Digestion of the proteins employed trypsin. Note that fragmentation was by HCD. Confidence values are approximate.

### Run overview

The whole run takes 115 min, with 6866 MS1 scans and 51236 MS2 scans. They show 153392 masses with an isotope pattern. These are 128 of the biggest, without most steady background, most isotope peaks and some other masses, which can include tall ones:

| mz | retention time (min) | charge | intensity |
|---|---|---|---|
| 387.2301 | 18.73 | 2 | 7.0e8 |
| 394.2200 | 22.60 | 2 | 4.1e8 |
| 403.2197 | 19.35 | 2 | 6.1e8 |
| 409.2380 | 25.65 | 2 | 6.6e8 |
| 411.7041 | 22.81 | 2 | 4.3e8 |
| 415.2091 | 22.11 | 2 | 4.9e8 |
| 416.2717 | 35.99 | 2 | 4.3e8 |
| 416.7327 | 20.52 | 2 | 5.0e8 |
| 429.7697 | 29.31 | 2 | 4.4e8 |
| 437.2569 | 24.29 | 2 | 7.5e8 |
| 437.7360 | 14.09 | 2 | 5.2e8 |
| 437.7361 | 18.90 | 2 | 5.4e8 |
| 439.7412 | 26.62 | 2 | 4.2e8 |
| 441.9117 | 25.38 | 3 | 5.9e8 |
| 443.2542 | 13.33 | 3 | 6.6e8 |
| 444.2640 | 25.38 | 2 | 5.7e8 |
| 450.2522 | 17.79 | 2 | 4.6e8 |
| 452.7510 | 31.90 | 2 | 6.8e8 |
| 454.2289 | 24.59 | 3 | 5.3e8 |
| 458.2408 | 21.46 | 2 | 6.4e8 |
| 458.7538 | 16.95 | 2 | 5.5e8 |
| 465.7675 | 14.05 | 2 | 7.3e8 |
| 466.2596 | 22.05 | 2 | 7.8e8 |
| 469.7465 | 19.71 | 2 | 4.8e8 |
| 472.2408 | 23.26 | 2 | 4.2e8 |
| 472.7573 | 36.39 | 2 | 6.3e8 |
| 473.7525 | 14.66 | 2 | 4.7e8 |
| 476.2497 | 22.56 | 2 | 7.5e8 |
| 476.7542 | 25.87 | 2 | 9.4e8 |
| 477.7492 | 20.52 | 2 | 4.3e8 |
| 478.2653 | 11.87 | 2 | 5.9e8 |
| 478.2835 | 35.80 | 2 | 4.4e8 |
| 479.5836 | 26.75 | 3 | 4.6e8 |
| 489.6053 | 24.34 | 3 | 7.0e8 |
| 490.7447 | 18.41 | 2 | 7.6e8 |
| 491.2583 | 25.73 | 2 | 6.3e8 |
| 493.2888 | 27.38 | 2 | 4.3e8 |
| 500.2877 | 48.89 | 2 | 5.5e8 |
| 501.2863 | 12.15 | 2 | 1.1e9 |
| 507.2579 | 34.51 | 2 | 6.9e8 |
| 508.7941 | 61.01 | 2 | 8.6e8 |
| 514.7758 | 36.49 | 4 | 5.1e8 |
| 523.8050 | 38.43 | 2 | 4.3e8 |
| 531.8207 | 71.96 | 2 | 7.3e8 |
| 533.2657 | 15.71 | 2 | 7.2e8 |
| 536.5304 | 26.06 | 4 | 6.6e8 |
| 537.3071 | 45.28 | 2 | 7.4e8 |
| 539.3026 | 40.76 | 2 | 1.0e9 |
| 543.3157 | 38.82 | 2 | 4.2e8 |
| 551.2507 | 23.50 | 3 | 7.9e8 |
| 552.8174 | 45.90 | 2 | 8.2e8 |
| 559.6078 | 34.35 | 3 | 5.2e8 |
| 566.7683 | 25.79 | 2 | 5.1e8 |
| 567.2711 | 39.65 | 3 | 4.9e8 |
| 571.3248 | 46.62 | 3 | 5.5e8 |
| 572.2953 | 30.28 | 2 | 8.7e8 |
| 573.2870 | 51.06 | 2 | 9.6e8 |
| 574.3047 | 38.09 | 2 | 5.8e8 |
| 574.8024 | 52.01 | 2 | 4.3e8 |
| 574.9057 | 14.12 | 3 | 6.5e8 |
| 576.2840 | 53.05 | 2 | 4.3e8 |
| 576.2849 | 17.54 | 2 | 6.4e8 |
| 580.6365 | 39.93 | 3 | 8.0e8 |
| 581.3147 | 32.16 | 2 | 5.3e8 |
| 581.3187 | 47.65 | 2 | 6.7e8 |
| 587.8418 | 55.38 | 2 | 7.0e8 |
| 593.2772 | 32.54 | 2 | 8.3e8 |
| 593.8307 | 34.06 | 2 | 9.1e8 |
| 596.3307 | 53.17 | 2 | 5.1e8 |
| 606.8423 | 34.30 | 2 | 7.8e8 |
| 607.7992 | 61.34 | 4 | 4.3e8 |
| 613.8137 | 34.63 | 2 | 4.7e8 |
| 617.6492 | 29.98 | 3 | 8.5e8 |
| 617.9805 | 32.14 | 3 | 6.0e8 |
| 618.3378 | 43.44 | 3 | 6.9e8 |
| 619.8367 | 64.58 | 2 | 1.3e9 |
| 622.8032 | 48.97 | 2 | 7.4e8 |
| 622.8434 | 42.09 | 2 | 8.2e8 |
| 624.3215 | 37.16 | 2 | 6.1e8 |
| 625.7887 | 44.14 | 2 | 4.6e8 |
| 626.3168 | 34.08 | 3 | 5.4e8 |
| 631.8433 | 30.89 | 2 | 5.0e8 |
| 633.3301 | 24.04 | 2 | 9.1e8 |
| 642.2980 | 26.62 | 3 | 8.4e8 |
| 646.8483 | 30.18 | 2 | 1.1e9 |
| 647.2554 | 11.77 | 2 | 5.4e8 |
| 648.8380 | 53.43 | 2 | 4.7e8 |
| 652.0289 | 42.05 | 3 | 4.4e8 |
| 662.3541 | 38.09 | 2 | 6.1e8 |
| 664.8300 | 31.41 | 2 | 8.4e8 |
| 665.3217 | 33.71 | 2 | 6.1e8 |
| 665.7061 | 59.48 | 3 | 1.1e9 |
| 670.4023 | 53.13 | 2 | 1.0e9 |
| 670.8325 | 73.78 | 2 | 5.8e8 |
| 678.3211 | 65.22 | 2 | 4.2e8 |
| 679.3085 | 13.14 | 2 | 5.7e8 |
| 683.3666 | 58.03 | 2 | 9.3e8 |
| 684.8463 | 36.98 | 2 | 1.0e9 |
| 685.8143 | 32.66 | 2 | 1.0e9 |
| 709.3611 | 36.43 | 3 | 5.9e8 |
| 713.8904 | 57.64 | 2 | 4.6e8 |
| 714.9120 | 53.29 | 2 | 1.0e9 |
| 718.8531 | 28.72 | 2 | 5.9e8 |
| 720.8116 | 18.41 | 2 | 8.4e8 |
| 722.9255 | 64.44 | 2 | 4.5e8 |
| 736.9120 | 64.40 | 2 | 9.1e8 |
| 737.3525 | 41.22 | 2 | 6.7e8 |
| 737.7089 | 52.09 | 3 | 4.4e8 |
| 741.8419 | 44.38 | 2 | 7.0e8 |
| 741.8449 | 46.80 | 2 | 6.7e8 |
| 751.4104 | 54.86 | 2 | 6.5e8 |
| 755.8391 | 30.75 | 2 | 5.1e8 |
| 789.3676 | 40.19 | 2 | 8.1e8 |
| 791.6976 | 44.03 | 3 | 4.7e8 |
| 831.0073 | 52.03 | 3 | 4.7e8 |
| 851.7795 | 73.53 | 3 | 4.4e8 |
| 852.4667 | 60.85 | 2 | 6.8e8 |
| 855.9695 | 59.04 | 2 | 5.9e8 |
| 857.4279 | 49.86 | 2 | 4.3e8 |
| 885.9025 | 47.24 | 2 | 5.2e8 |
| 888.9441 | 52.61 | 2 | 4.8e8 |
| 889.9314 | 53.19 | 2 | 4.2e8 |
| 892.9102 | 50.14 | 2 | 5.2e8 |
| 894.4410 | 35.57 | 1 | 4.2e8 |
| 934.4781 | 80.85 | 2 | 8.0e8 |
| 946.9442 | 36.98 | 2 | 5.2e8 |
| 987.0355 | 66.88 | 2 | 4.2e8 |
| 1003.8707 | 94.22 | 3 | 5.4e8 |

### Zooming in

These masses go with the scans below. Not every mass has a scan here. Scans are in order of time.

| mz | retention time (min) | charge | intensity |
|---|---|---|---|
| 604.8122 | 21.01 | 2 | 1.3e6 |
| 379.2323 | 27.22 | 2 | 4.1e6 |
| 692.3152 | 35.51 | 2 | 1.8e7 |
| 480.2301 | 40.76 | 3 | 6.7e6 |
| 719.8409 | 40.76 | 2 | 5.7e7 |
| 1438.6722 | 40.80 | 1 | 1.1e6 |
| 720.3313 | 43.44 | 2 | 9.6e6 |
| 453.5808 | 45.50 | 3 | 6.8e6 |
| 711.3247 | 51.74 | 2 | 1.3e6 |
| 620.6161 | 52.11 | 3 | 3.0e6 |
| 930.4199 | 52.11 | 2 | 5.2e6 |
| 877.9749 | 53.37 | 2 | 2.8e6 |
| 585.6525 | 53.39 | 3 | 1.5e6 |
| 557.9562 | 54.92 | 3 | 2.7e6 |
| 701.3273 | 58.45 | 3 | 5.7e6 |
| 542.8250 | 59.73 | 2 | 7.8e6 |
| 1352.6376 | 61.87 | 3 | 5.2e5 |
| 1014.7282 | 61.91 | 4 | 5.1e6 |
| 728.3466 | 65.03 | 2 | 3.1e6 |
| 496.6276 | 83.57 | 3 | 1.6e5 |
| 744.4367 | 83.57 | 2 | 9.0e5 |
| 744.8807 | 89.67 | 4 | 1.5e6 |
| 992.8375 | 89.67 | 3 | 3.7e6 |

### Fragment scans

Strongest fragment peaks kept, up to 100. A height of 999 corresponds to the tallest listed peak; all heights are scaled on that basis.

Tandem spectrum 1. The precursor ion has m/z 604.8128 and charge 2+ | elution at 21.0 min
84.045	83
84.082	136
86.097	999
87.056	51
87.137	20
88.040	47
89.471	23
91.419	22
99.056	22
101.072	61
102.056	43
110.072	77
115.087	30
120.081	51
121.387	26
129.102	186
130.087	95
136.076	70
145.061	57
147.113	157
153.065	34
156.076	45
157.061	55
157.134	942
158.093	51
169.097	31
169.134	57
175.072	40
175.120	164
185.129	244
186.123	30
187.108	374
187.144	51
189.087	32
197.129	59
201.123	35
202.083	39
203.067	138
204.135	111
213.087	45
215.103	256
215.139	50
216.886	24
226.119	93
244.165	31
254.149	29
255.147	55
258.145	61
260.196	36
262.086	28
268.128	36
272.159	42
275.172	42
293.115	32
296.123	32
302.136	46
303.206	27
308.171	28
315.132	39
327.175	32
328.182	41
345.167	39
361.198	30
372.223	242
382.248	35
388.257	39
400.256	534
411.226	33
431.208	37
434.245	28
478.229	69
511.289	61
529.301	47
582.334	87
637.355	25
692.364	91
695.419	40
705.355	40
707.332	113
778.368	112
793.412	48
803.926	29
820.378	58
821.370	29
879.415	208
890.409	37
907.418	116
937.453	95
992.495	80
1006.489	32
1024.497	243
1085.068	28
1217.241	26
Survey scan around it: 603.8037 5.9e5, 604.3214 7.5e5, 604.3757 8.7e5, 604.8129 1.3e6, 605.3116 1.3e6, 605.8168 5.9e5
What each peak is:
y1 +K	147.113
y2 +G	204.135
y3 +V	303.206
y4 +P	400.256
y5 +E	529.301
y6 +Y	692.364
y7 +T	793.412
y9 +GS	937.453
y10 +S	1024.497
b2 +AI	185.129
b3 +S	272.159
y1-H2O	129.102
y1-NH3	130.087
y2-H2O	186.123
y2-NH3	187.108
y4-H2O	382.248
y5-H2O	511.289
y10-H2O	1006.489
b3-H2O	254.149
a2	157.134
a3	244.165
internal SG	145.061
internal PV-CO	169.134
internal ST	189.087
internal PV	197.129
internal IS	201.123
internal ISG	258.145
internal YE	293.115
E-H2O immonium	84.045
K-NH3 immonium	84.082
L/I immonium	86.097
E immonium	102.056
Y immonium	136.076
Potential peptides:
1. AISGSTYEPVGK: very high, 99%

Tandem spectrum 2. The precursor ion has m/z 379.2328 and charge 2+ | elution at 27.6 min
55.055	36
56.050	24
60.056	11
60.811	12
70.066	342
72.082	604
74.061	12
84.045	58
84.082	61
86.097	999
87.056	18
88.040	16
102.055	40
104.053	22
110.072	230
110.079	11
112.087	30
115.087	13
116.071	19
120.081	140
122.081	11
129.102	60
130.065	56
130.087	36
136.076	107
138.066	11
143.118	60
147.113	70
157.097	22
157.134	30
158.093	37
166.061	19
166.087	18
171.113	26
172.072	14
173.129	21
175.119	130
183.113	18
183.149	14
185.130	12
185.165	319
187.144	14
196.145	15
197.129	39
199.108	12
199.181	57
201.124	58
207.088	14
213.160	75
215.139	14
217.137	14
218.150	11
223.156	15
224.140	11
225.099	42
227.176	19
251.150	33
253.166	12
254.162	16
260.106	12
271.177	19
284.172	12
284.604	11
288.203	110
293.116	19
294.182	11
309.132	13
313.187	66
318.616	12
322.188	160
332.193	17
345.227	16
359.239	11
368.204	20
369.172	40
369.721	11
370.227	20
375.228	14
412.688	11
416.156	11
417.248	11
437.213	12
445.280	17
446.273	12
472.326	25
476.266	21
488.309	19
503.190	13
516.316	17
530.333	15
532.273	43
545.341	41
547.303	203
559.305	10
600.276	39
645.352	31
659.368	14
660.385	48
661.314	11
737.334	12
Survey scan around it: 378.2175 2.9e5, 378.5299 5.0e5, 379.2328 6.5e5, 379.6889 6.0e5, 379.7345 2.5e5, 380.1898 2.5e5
What each peak is:
y1 +K	147.113
y2 +A	218.150
y3 +N	332.193
y4 +L	445.280
y5 +A	516.316
b3 +QLA	313.187
y1-H2O	129.102
y1-NH3	130.087
y2-NH3	201.124
b2-H2O	224.140
p-H2O++	370.227
Q-NH3 immonium	84.045
K-NH3 immonium	84.082
L/I immonium	86.097
N immonium	87.056
Potential peptides:
1. QLALNAK: moderate, 65%
2. other: very low, 35%

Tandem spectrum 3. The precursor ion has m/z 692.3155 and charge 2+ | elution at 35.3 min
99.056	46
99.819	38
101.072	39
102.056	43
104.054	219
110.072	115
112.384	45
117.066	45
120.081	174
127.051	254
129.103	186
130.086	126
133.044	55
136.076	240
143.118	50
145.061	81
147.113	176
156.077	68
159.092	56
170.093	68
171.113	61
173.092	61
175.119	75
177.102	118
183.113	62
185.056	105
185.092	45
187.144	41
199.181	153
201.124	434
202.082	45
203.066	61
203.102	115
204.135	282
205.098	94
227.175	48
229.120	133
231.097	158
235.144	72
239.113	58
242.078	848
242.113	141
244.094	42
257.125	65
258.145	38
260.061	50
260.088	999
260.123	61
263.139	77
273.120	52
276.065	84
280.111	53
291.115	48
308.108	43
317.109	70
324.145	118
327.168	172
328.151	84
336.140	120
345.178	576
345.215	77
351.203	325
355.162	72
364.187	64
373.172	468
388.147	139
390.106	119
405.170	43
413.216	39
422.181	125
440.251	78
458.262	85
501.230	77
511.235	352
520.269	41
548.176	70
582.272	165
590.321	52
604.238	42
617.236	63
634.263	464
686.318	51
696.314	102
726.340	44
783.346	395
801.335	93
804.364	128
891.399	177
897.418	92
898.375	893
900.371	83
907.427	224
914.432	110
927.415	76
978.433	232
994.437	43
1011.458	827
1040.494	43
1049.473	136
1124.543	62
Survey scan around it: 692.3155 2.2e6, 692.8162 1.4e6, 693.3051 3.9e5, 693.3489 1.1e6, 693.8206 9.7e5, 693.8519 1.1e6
What each peak is:
y1 +K	147.113
y2 +G	204.135
y3 +F	351.203
y4 +C[Carbamidomethyl]	511.235
y5 +A	582.272
y6 +N	696.314
y7 +S	783.346
y8 +D	898.375
y9 +I	1011.458
y10 +I	1124.543
b2 +GS	145.061
b3 +D	260.088
b4 +I	373.172
y1-H2O	129.103
y1-NH3	130.086
y9-NH3	994.437
b2-H2O	127.051
b3-H2O	242.078
b4-H2O	355.162
a2	117.066
a4	345.178
internal FG-CO	177.102
internal SD-H2O	185.056
internal II-CO	199.181
internal DI-CO	201.124
internal SN	202.082
internal SD	203.066
internal FG	205.098
internal II	227.175
internal DI	229.120
internal SNA	273.120
internal C[Carbamidomethyl]F-CO	280.111
internal C[Carbamidomethyl]F	308.108
internal DSN	317.109
internal DSNA	388.147
F immonium	120.081
C(cam) immonium	133.044
Potential peptides:
1. GSDIIDSNAC[Carbamidomethyl]FGK: very high, 99%

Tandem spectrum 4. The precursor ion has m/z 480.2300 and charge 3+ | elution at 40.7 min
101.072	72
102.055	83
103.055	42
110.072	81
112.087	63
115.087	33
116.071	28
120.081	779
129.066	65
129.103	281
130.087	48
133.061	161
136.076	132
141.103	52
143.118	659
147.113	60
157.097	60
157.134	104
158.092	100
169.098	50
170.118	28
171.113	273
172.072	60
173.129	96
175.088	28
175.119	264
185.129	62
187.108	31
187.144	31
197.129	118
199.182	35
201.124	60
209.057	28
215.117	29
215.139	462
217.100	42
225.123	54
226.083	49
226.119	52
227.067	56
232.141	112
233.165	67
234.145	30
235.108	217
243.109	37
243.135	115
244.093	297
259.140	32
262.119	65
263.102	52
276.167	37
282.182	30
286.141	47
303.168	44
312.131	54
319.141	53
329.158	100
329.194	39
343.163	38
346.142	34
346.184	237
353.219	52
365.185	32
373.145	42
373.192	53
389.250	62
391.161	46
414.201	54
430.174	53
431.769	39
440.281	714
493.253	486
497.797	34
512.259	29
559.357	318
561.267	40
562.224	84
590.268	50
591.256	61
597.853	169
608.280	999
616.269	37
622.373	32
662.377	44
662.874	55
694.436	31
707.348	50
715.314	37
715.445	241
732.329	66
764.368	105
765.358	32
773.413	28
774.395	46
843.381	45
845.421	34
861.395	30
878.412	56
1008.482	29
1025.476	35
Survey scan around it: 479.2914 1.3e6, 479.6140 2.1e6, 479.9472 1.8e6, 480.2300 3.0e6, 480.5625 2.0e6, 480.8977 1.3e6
What each peak is:
y1 +R	175.119
y2 +G	232.141
y3 +N	346.184
y4 +F	493.253
y5 +D	608.280
y6 +V	707.348
y7 +G	764.368
y8 +N	878.412
y9 +F	1025.476
b2 +AV	171.113
b3 +D	286.141
b4 +Q	414.201
b5 +F	561.267
b7 +NG	732.329
y1-NH3	158.092
y2-NH3	215.117
y3-NH3	329.158
y5-H2O	590.268
y5-NH3	591.256
a2	143.118
internal GV-CO	129.103
internal GV	157.097
internal NG	172.072
internal DF-CO	235.108
internal DQ	244.093
internal FN	262.119
internal DF	263.102
internal FNG	319.141
internal VDQ	343.163
internal DQF	391.161
Q immonium	101.072
R-NH3 immonium	112.087
F immonium	120.081
Potential peptides:
1. AVDQFNGVDFNGR: very high, 99%

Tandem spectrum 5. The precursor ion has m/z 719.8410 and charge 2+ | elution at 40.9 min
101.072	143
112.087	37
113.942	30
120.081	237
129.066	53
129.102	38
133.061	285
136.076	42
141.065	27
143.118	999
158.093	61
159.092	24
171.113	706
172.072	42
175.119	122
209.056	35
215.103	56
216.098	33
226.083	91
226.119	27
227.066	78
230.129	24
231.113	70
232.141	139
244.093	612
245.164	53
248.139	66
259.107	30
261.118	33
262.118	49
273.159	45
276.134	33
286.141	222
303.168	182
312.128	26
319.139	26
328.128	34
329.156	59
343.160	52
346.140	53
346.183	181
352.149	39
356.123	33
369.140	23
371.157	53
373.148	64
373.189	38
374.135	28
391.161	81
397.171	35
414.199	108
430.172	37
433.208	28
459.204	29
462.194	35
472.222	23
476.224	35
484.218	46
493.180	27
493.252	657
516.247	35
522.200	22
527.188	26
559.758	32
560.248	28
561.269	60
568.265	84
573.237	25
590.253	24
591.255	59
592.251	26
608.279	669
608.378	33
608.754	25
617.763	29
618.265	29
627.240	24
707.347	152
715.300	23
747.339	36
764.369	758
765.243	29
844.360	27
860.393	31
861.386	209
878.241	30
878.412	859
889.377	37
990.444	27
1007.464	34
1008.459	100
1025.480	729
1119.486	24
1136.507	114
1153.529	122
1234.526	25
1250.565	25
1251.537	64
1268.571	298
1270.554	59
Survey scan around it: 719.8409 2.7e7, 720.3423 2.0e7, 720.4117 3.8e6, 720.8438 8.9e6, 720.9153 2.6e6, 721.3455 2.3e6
Same neutral mass as scan 4, at another charge and at about the same time. Recurring here: scan 4's y2, y3, y4, y5, y6, y7, y8 and y9.
What each peak is:
y1 +R	175.119
y2 +G	232.141
y3 +N	346.183
y4 +F	493.252
y5 +D	608.279
y6 +V	707.347
y7 +G	764.369
y8 +N	878.412
y9 +F	1025.480
y11 +DQ	1268.571
b2 +AV	171.113
b3 +D	286.141
b4 +Q	414.199
b5 +F	561.269
y1-NH3	158.093
y3-NH3	329.156
y4-NH3	476.224
y5-NH3	591.255
y7-NH3	747.339
y8-NH3	861.386
y9-H2O	1007.464
y9-NH3	1008.459
y10-NH3	1136.507
y10-H2O++	568.265
y11-H2O	1250.565
y11-NH3	1251.537
b4-NH3	397.171
b7-NH3	715.300
a2	143.118
internal NG	172.072
internal VD	215.103
internal DQ-CO	216.098
internal DQ	244.093
internal QF-CO	248.139
internal FN	262.118
internal QF	276.134
internal FNG	319.139
internal VDQ	343.160
internal DQF	391.161
Q immonium	101.072
R-NH3 immonium	112.087
F immonium	120.081
Potential peptides:
1. AVDQFNGVDFNGR: very high, 99%

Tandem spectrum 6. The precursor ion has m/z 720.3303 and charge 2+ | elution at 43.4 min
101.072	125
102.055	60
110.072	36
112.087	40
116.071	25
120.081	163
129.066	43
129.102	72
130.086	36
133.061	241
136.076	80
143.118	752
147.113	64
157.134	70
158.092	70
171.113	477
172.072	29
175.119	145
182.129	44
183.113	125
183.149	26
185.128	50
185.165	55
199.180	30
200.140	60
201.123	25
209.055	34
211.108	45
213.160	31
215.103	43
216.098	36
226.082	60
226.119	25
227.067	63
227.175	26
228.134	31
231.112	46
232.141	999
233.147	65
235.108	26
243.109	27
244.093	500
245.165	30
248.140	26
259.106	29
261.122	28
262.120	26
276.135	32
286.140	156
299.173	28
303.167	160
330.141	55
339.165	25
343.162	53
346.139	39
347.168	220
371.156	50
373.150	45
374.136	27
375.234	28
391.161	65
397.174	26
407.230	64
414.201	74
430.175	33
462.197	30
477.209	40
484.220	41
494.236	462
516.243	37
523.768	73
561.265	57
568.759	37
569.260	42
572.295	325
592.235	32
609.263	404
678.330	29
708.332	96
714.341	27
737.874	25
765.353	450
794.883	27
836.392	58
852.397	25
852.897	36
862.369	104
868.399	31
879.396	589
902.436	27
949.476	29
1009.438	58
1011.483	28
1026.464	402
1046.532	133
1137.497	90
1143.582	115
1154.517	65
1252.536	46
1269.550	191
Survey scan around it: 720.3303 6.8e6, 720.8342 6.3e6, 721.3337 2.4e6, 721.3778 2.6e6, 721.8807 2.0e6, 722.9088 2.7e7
Relative to scan 4, this peptide measures about 0.98 Da heavier. The peaks in common include that scan's b2, b3, b4, b5, y1 and y2. Shifted by that mass: scan 4's y3 to 347.168, y4 to 494.236, y5 to 609.263, y6 to 708.332, y7 to 765.353.
What each peak is:
y1 +R	175.119
y2 +G	232.141
y3 +N[Deamidated]	347.168
y4 +F	494.236
y5 +D	609.263
y6 +V	708.332
y7 +G	765.353
y8 +N	879.396
y9 +F	1026.464
y10 +Q	1154.517
y11 +D	1269.550
b2 +AV	171.113
b3 +D	286.140
b4 +Q	414.201
b5 +F	561.265
y1-NH3	158.092
y3-NH3	330.141
y4-NH3	477.209
y5-NH3	592.235
y8-NH3	862.369
y9-NH3	1009.438
y10-NH3	1137.497
y10-H2O++	568.759
b4-NH3	397.174
a2	143.118
internal NG	172.072
internal VD	215.103
internal DQ-CO	216.098
internal DQ	244.093
internal QF-CO	248.140
internal FN	262.120
internal QF	276.135
internal VDQ	343.162
internal DQF	391.161
Q immonium	101.072
R-NH3 immonium	112.087
F immonium	120.081
y10-H2O++ iso1	569.260
Potential peptides:
1. AVDQFNGVDFN[Deamidated]GR: very high, 98%

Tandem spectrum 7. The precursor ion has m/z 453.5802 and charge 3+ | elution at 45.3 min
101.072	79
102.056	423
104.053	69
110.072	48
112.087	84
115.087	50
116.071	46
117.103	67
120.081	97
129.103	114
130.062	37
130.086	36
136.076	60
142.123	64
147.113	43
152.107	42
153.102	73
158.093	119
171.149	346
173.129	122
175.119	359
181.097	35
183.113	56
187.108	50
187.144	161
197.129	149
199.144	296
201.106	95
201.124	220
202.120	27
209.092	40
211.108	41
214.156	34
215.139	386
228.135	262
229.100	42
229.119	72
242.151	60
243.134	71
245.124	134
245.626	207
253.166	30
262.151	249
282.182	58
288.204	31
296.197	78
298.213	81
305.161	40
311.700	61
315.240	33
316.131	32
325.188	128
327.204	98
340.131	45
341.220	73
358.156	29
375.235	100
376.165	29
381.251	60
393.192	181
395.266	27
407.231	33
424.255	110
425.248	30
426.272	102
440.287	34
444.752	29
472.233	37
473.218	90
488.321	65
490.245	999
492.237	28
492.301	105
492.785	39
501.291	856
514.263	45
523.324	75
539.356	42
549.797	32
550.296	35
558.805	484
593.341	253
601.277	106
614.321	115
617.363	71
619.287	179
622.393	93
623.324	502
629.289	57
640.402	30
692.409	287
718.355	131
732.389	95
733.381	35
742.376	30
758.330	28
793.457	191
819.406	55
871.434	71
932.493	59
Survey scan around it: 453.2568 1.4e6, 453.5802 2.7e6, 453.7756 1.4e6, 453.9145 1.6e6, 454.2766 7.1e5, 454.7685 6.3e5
What each peak is:
y1 +R	175.119
y2 +S	262.151
y3 +L	375.235
y4 +I	488.321
y5 +E	617.363
y6 +D	732.389
y7++ +R	444.752
y8++ +L	501.291
y9++ +D	558.805
y10++ +E	623.324
b2 +LE	243.134
b3 +D	358.156
b6 +LRD	742.376
y1-NH3	158.093
y2-NH3	245.124
y9-H2O++	549.797
y9-NH3++	550.296
y10-H2O++	614.321
a2	215.139
internal EDLR	514.263
E immonium	102.056
R-NH3 immonium	112.087
Potential peptides:
1. LEDLRDEILSR: very high, 99%
Likely interfering peptide: VVVQLTVEPMSR [z=3] - b2 199.144, b3 298.213, y3 393.192, b4 426.272, y4 490.245, b5 539.356, y5 619.287, b6 640.402, y6 718.355, y7 819.406, y8 932.493

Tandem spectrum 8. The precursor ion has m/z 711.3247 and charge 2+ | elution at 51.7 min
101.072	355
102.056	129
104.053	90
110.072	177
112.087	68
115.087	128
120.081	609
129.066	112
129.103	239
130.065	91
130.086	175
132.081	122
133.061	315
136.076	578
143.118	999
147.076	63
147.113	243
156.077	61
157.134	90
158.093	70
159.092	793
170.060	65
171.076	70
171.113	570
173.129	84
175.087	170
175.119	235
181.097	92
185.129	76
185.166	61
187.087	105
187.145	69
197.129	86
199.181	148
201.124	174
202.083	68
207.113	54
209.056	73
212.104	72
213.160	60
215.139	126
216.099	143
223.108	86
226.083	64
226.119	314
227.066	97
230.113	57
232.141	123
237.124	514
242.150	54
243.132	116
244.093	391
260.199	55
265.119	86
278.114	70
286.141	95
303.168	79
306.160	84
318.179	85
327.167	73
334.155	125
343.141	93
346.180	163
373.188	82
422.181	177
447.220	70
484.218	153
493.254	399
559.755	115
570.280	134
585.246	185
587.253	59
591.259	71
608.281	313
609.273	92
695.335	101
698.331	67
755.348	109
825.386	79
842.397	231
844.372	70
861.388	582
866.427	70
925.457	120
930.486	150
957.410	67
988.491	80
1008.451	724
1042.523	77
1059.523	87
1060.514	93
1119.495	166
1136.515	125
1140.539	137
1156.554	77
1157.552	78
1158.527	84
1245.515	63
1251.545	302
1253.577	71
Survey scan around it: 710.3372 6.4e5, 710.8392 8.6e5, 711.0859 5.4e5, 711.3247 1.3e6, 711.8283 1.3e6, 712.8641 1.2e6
Relative to scan 5, this peptide measures about 17.03 Da lighter. Recurring here: that scan's b2, b3, y1, y2, y3, y4 and y5. Shifted by that mass: that scan's y8 to 861.388, y9 to 1008.451, y11 to 1251.545.
What each peak is:
y1 +R	175.119
y2 +G	232.141
y3 +N	346.180
y4 +F	493.254
y5 +D	608.281
y8 +N[Ammonia-loss]GV	861.388
y9 +F	1008.451
y10 +Q	1136.515
y11 +D	1251.545
b2 +AV	171.113
b3 +D	286.141
y1-NH3	158.093
y5-NH3	591.259
y10-NH3	1119.495
y10-H2O++	559.755
a2	143.118
Q immonium	101.072
R-NH3 immonium	112.087
F immonium	120.081
Potential peptides:
1. AVDQFN[Ammonia-loss]GVDFNGR: moderate, 70%
2. other: very low, 30%

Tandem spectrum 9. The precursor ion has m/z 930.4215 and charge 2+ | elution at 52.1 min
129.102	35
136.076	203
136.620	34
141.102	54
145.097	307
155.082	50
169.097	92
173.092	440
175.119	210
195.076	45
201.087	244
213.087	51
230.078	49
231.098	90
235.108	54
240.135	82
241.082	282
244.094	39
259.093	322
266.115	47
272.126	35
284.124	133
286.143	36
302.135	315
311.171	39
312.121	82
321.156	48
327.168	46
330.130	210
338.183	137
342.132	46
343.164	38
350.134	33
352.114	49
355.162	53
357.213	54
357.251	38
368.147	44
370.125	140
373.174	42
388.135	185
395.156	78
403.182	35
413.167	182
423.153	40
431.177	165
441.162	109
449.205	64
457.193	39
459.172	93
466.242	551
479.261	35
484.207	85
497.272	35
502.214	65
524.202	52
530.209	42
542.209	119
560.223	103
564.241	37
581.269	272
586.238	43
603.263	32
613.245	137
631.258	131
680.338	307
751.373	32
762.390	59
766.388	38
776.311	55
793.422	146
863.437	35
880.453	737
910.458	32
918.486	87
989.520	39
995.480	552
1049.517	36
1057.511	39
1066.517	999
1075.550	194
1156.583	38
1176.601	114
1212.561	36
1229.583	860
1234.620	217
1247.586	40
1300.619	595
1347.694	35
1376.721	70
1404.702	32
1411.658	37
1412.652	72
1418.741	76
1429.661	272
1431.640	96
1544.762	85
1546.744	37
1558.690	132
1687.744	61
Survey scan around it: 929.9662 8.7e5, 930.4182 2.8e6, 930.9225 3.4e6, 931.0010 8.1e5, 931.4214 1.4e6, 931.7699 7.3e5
What each peak is:
y1 +R	175.119
y2 +Y	338.183
y3 +Q	466.242
y4 +D	581.269
y5 +V	680.338
y6 +I	793.422
y7 +S	880.453
y8 +D	995.480
y9 +A	1066.517
y10 +Y	1229.583
y11 +A	1300.619
y12 +E	1429.661
y14 +EE	1687.744
b2 +TA	173.092
b3 +E	302.135
b4 +E	431.177
b5 +E	560.223
b6 +A	631.258
y2-NH3	321.156
y4-NH3	564.241
y10-NH3	1212.561
y12-H2O	1411.658
b2-H2O	155.082
b3-H2O	284.124
b4-H2O	413.167
b5-H2O	542.209
b6-H2O	613.245
b7-H2O	776.311
a2	145.097
a4	403.182
a6	603.263
internal AE	201.087
internal EE-CO	231.098
internal AY	235.108
internal EE-H2O	241.082
internal DQ	244.094
internal EE	259.093
internal AEE-H2O	312.121
internal AEE	330.130
internal VDQ	343.164
internal YAD	350.134
internal EEE-H2O	370.125
internal EEE	388.135
internal AEEE	459.172
Y immonium	136.076
Potential peptides:
1. TAEEEAYADSIVDQYR: very high, 99%

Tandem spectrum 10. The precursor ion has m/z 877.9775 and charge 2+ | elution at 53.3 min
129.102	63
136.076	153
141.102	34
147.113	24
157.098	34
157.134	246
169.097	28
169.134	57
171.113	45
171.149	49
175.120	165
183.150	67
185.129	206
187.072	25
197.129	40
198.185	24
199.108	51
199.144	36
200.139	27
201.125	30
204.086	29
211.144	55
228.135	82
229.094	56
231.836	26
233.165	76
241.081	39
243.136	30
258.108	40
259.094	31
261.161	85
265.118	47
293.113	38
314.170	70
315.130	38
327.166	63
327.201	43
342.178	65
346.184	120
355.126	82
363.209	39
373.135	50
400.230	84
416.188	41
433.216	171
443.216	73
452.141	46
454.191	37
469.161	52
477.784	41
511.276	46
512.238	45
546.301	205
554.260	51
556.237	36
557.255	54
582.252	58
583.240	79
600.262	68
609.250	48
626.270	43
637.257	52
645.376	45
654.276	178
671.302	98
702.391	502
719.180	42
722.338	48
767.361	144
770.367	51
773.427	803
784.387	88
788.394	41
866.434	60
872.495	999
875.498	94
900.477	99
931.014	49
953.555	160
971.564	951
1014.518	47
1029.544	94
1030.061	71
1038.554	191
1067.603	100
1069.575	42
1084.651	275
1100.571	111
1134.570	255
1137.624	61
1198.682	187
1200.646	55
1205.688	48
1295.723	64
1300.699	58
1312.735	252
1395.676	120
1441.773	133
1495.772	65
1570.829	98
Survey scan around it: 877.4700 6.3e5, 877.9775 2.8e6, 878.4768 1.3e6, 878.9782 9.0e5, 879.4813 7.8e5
What each peak is:
y1 +R	175.120
y3 +GN	346.184
y4 +S	433.216
y5 +L	546.301
y6 +V	645.376
y7 +G	702.391
y8 +A	773.427
y9 +V	872.495
y10 +V	971.564
y11 +L	1084.651
y12 +N	1198.682
y13 +N	1312.735
y14 +E	1441.773
y15 +E	1570.829
b2 +AI	185.129
b3 +E	314.170
b4 +E	443.216
b5 +N	557.255
b6 +N	671.302
b7 +L	784.387
y4-NH3	416.188
y10-H2O	953.555
y13-NH3	1295.723
b6-NH3	654.276
b7-NH3	767.361
b8-NH3	866.434
a2	157.134
internal GV-CO	129.102
internal GV	157.098
internal VA	171.113
internal VV-CO	171.149
internal VV	199.144
internal NL-CO	200.139
internal LS	201.125
internal NL	228.135
internal NN	229.094
internal EE-H2O	241.081
internal IE	243.136
internal EE	259.094
internal NLV	327.201
internal NNL	342.178
internal EEN-H2O	355.126
internal EEN	373.135
Potential peptides:
1. AIEENNLVVAGVLSGNR: very high, 99%

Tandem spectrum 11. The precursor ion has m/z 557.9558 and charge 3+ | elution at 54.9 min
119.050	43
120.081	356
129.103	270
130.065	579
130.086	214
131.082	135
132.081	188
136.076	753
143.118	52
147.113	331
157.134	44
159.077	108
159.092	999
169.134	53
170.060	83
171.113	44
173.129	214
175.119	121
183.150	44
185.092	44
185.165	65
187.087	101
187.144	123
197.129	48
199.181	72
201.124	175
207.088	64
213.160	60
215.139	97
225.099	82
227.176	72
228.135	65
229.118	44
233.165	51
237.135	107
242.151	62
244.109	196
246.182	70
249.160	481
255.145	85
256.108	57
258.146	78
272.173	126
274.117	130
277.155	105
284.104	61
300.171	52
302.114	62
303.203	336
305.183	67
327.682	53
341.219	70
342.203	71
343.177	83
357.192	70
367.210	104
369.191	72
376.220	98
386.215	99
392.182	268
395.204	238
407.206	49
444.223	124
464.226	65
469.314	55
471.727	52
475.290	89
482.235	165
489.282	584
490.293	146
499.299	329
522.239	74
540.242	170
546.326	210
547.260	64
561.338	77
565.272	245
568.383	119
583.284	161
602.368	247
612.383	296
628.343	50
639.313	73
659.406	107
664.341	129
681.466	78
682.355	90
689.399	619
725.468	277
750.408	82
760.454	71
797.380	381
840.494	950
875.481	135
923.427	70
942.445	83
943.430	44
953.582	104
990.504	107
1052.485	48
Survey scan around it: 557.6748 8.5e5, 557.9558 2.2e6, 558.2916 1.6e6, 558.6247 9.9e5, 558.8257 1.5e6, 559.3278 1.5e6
What each peak is:
y1 +K	147.113
y2 +V	246.182
y3 +G	303.203
y4 +W	489.282
y5 +I	602.368
y6 +S	689.399
y7 +W	875.481
y8 +D	990.504
b2 +SA	159.077
b3 +V	258.146
b4 +H	395.204
b5 +S	482.235
b6 +T	583.284
b7 +V	682.355
b8 +D	797.380
y1-H2O	129.103
y1-NH3	130.086
b5-H2O	464.226
b6-H2O	565.272
b7-H2O	664.341
b10-H2O	1052.485
a2	131.082
a4	367.210
internal WGV	343.177
internal IWG	357.192
internal SIWG	444.223
W immonium	159.092
Potential peptides:
1. SAVHSTVDWSIWGVK: very high, 99%
Likely interfering peptide: YLDLILNPR [z=2] - y1 175.119, y2 272.173, b2 277.155, y3 386.215, b3 392.182, y4 499.299, y5 612.383, y6 725.468, y7 840.494, y8 953.582

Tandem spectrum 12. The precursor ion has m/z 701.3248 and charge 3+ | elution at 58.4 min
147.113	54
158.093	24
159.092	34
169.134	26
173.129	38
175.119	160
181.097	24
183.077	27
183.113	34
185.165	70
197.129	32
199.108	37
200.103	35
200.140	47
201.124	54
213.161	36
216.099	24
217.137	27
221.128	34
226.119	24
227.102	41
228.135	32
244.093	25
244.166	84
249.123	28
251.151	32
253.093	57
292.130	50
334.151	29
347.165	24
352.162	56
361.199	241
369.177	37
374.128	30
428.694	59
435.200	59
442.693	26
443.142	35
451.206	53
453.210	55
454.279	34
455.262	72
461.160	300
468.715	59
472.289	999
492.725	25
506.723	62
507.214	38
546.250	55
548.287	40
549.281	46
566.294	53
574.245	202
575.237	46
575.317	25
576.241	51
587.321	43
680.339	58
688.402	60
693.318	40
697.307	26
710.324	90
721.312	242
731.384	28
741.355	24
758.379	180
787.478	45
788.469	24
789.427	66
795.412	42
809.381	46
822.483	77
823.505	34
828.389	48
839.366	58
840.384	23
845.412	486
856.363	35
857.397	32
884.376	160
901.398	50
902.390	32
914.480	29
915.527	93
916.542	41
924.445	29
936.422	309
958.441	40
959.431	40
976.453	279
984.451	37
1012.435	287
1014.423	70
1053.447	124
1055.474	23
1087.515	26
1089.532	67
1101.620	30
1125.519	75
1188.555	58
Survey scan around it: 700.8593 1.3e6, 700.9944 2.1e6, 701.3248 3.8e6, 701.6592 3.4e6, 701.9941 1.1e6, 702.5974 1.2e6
What each peak is:
y1 +R	175.119
y2 +W	361.199
y5 +SFD	710.324
y6 +E	839.366
y7 +P	936.422
y7++	468.715
b2 +HD	253.093
b3 +V	352.162
b4 +T	453.210
b5 +I	566.294
b6 +N	680.339
b7 +E	809.381
b9 +ED	1053.447
y1-NH3	158.093
b3-H2O	334.151
b4-H2O	435.200
b5-H2O	548.287
W immonium	159.092
Potential peptides:
1. HDVTINEEDLPESFDWR: very high, 99%
Likely interfering peptide: C[Carbamidomethyl]YHIFYQIMSGNDPSLR [z=3] - b3 461.160, y4 472.289, b4 574.245, b5 721.312, y7 758.379, y8 845.412, b6 884.376, y9 976.453, b7 1012.435, y10 1089.532, b8 1125.519

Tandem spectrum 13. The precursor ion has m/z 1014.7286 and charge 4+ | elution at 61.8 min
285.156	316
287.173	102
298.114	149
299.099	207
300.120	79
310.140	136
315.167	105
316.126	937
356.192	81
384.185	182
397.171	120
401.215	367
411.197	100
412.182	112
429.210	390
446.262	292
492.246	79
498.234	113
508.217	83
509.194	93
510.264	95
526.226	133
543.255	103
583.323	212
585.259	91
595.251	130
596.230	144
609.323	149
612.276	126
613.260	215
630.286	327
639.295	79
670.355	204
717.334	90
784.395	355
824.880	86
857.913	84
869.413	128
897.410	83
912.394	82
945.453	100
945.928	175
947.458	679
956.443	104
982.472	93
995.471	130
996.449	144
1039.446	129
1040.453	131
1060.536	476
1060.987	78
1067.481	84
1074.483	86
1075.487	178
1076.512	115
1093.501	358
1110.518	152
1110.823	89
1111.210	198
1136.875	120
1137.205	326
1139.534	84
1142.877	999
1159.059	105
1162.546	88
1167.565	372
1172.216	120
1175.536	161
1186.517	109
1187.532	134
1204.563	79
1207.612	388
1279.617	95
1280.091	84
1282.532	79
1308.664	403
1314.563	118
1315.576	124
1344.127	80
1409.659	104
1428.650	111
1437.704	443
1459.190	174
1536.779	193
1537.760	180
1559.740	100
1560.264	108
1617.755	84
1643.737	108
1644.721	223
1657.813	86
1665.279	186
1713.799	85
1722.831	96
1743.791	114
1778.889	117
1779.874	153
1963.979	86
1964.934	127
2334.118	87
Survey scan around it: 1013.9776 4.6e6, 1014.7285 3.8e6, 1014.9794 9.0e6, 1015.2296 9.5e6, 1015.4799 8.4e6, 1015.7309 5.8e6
What each peak is:
y4	446.262
y5 +H	583.323
y6 +S	670.355
y7 +N	784.395
y8 +Y	947.458
y9 +L	1060.536
y10 +F	1207.612
y11 +T	1308.664
y12 +E	1437.704
y13 +V	1536.779
y16 +GGQ	1778.889
y18 +GQ	1963.979
y18++	982.472
y21 +PSW	2334.118
y21++	1167.565
y23++ +SH	1279.617
y24++ +E	1344.127
y25++ +M	1409.659
y26++ +V	1459.190
y30++	1665.279
y30+++	1110.518
y31++ +P	1713.799
y31+++	1142.877
b4	316.126
b5 +I	429.210
b6 +N	543.255
b7 +S	630.286
b12	1139.534
b21++	1075.487
y7-NH3++	384.185
y17-NH3++	945.453
y21-NH3++	1159.059
b4-H2O	298.114
b4-NH3	299.099
b5-H2O	411.197
b5-NH3	412.182
b6-NH3	526.226
b7-H2O	612.276
b7-NH3	613.260
b24-H2O++	1187.532
a5	401.215
internal GIN	285.156
internal PDS	300.120
internal PPD	310.140
internal INS	315.167
internal SPPD	397.171
internal PPDSIV	609.323
Potential peptides:
1. NSGGINSPPDSIVMESHPSWGQGGQVETFLYNSHGIEK: very high, 99%

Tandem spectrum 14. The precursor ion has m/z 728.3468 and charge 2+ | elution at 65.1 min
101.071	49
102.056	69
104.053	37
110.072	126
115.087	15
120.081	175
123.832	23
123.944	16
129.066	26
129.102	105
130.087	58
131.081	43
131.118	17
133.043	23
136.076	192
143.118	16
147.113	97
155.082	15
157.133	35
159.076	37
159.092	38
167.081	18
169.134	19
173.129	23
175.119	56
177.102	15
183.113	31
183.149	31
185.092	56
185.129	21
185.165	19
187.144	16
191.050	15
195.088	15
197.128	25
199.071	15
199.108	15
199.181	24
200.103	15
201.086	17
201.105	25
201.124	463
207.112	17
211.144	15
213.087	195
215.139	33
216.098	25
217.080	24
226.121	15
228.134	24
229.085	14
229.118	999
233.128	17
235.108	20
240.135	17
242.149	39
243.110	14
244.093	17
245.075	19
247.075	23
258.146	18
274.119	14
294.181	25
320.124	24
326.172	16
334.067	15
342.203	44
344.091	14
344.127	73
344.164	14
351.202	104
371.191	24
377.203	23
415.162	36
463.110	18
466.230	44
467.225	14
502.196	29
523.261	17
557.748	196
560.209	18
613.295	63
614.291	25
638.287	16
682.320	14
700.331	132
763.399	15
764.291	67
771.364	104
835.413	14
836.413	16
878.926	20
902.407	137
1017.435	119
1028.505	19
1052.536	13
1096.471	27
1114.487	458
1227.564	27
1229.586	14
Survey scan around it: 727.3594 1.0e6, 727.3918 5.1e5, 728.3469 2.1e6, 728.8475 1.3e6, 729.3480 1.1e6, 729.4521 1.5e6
What each peak is:
y1 +K	147.113
y2 +F	294.181
y3 +G	351.202
y4 +D	466.230
y5 +F	613.295
y6 +S	700.331
y7 +A	771.364
y8 +M	902.407
y9 +D	1017.435
y10 +P	1114.487
y10++	557.748
y11 +I	1227.564
y11++	614.291
b2 +VE	229.118
b3 +I	342.203
y1-H2O	129.102
y1-NH3	130.087
y6-H2O	682.320
y10-H2O	1096.471
a2	201.124
internal AS-CO	131.081
internal AS	159.076
internal IP-CO	183.149
internal PD-CO	185.092
internal SF-CO	207.112
internal IP	211.144
internal PD	213.087
internal SF	235.108
internal DM	247.075
internal FDG	320.124
internal IPD	326.172
internal PDM	344.127
internal PDMA	415.162
internal PDMAS	502.196
E immonium	102.056
M immonium	104.053
F immonium	120.081
Potential peptides:
1. VEIPDMASFDGFK: very high, 99%

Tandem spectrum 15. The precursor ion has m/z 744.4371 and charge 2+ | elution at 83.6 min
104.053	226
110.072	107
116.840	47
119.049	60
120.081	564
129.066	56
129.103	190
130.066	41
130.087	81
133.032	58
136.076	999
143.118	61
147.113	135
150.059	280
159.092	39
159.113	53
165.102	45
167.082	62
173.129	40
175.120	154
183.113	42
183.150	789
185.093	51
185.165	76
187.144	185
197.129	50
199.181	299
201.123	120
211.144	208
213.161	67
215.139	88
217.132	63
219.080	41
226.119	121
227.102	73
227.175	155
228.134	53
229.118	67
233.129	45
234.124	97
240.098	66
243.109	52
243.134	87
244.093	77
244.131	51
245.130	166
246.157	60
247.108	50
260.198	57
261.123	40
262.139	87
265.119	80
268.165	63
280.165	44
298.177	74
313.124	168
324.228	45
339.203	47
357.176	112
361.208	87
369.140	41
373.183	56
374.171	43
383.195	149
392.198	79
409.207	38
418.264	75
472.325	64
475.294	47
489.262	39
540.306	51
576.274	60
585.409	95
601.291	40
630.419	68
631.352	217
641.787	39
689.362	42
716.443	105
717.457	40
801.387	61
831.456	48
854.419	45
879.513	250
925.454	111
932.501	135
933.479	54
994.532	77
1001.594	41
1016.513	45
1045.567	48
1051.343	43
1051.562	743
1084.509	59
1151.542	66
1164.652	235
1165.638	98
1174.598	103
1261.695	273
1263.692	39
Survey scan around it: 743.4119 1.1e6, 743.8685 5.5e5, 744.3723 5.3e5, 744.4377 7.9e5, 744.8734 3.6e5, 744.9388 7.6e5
What each peak is:
y1 +R	175.120
y2 +A	246.157
y4 +LI	472.325
y5 +L	585.409
y6 +M	716.443
y7 +Y	879.513
y8 +D	994.532
y9 +G	1051.562
y10 +I	1164.652
y11 +P	1261.695
y11++	631.352
b2 +IL	227.175
b3 +P	324.228
y8-NH3++	489.262
a2	199.181
internal PIG	268.165
internal PIGD	383.195
M immonium	104.053
Y immonium	136.076
Potential peptides:
1. ILPIGDYMLLIAR: very high, 99%

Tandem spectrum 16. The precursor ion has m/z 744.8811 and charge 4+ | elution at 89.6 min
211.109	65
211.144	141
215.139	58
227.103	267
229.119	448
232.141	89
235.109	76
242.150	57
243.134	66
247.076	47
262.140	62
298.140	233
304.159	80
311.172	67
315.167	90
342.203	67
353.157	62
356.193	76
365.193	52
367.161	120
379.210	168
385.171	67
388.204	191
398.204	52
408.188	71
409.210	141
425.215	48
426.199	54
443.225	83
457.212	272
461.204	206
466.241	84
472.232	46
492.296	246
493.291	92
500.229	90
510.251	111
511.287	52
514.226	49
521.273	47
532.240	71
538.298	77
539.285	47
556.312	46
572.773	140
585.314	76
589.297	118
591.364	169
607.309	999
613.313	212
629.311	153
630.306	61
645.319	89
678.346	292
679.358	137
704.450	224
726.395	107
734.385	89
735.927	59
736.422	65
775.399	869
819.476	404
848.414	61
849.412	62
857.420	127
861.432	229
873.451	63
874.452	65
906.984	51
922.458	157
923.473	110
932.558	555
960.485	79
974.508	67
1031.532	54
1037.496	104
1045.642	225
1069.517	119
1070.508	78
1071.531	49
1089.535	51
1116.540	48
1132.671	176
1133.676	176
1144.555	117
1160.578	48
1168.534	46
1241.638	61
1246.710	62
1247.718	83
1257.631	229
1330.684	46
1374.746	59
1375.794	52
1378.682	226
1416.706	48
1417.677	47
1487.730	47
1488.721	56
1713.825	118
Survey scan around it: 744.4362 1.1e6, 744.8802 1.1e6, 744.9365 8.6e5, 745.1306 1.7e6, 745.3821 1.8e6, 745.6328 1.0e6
What each peak is:
y2 +DK	262.140
y3 +F	409.210
y5 +PT	607.309
y5++	304.159
y6 +A	678.346
y7 +P	775.399
y7++	388.204
y9 +DF	1037.496
y10 +M	1168.534
y12 +PL	1378.682
b2 +EV	229.119
b3 +L	342.203
y5-H2O	589.297
y20-H2O++	1160.578
b2-H2O	211.109
internal PEA	298.140
internal TNH	353.157
internal NHI	365.193
internal PEAS	385.171
internal PLMD	457.212
internal PTFD	461.204
internal TNHI	466.241
internal FTNH	500.229
internal PEASF	532.240
Potential peptides:
1. EVLPEASFIFTNHIPLMDFPAPTFDK: very high, 99%
Likely interfering peptide: LGANSLLDLVIFGR [z=2] - y2 232.141, b3 242.150, b4 356.193, y3 379.210, b5 443.225, y4 492.296, b6 556.312, y5 591.364, y6 704.450, y7 819.476, y8 932.558, y9 1045.642, y10 1132.671, y11 1246.710

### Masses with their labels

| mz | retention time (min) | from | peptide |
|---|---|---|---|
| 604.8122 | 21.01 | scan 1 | AISGSTYEPVGK |
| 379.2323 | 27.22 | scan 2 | QLALNAK (uncertain) |
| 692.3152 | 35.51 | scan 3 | GSDIIDSNAC[Carbamidomethyl]FGK |
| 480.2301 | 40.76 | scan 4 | AVDQFNGVDFNGR |
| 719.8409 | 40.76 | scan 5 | AVDQFNGVDFNGR |
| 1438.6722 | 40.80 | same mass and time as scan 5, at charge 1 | AVDQFNGVDFNGR |
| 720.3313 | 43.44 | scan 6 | AVDQFNGVDFN[Deamidated]GR |
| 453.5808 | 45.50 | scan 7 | LEDLRDEILSR |
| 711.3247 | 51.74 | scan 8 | AVDQFN[Ammonia-loss]GVDFNGR (uncertain) |
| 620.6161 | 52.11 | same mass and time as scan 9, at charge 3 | TAEEEAYADSIVDQYR |
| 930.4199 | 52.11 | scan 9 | TAEEEAYADSIVDQYR |
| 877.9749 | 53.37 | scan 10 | AIEENNLVVAGVLSGNR |
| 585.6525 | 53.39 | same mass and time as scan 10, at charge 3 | AIEENNLVVAGVLSGNR |
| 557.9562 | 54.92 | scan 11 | SAVHSTVDWSIWGVK |
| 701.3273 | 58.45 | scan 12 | HDVTINEEDLPESFDWR |
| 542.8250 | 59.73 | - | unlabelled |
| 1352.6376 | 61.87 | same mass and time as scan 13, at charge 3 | NSGGINSPPDSIVMESHPSWGQGGQVETFLYNSHGIEK |
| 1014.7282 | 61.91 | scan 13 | NSGGINSPPDSIVMESHPSWGQGGQVETFLYNSHGIEK |
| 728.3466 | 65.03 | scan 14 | VEIPDMASFDGFK |
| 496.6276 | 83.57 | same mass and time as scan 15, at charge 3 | ILPIGDYMLLIAR |
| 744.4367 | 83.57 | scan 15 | ILPIGDYMLLIAR |
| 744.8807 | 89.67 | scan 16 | EVLPEASFIFTNHIPLMDFPAPTFDK |
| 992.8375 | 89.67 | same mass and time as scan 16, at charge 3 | EVLPEASFIFTNHIPLMDFPAPTFDK |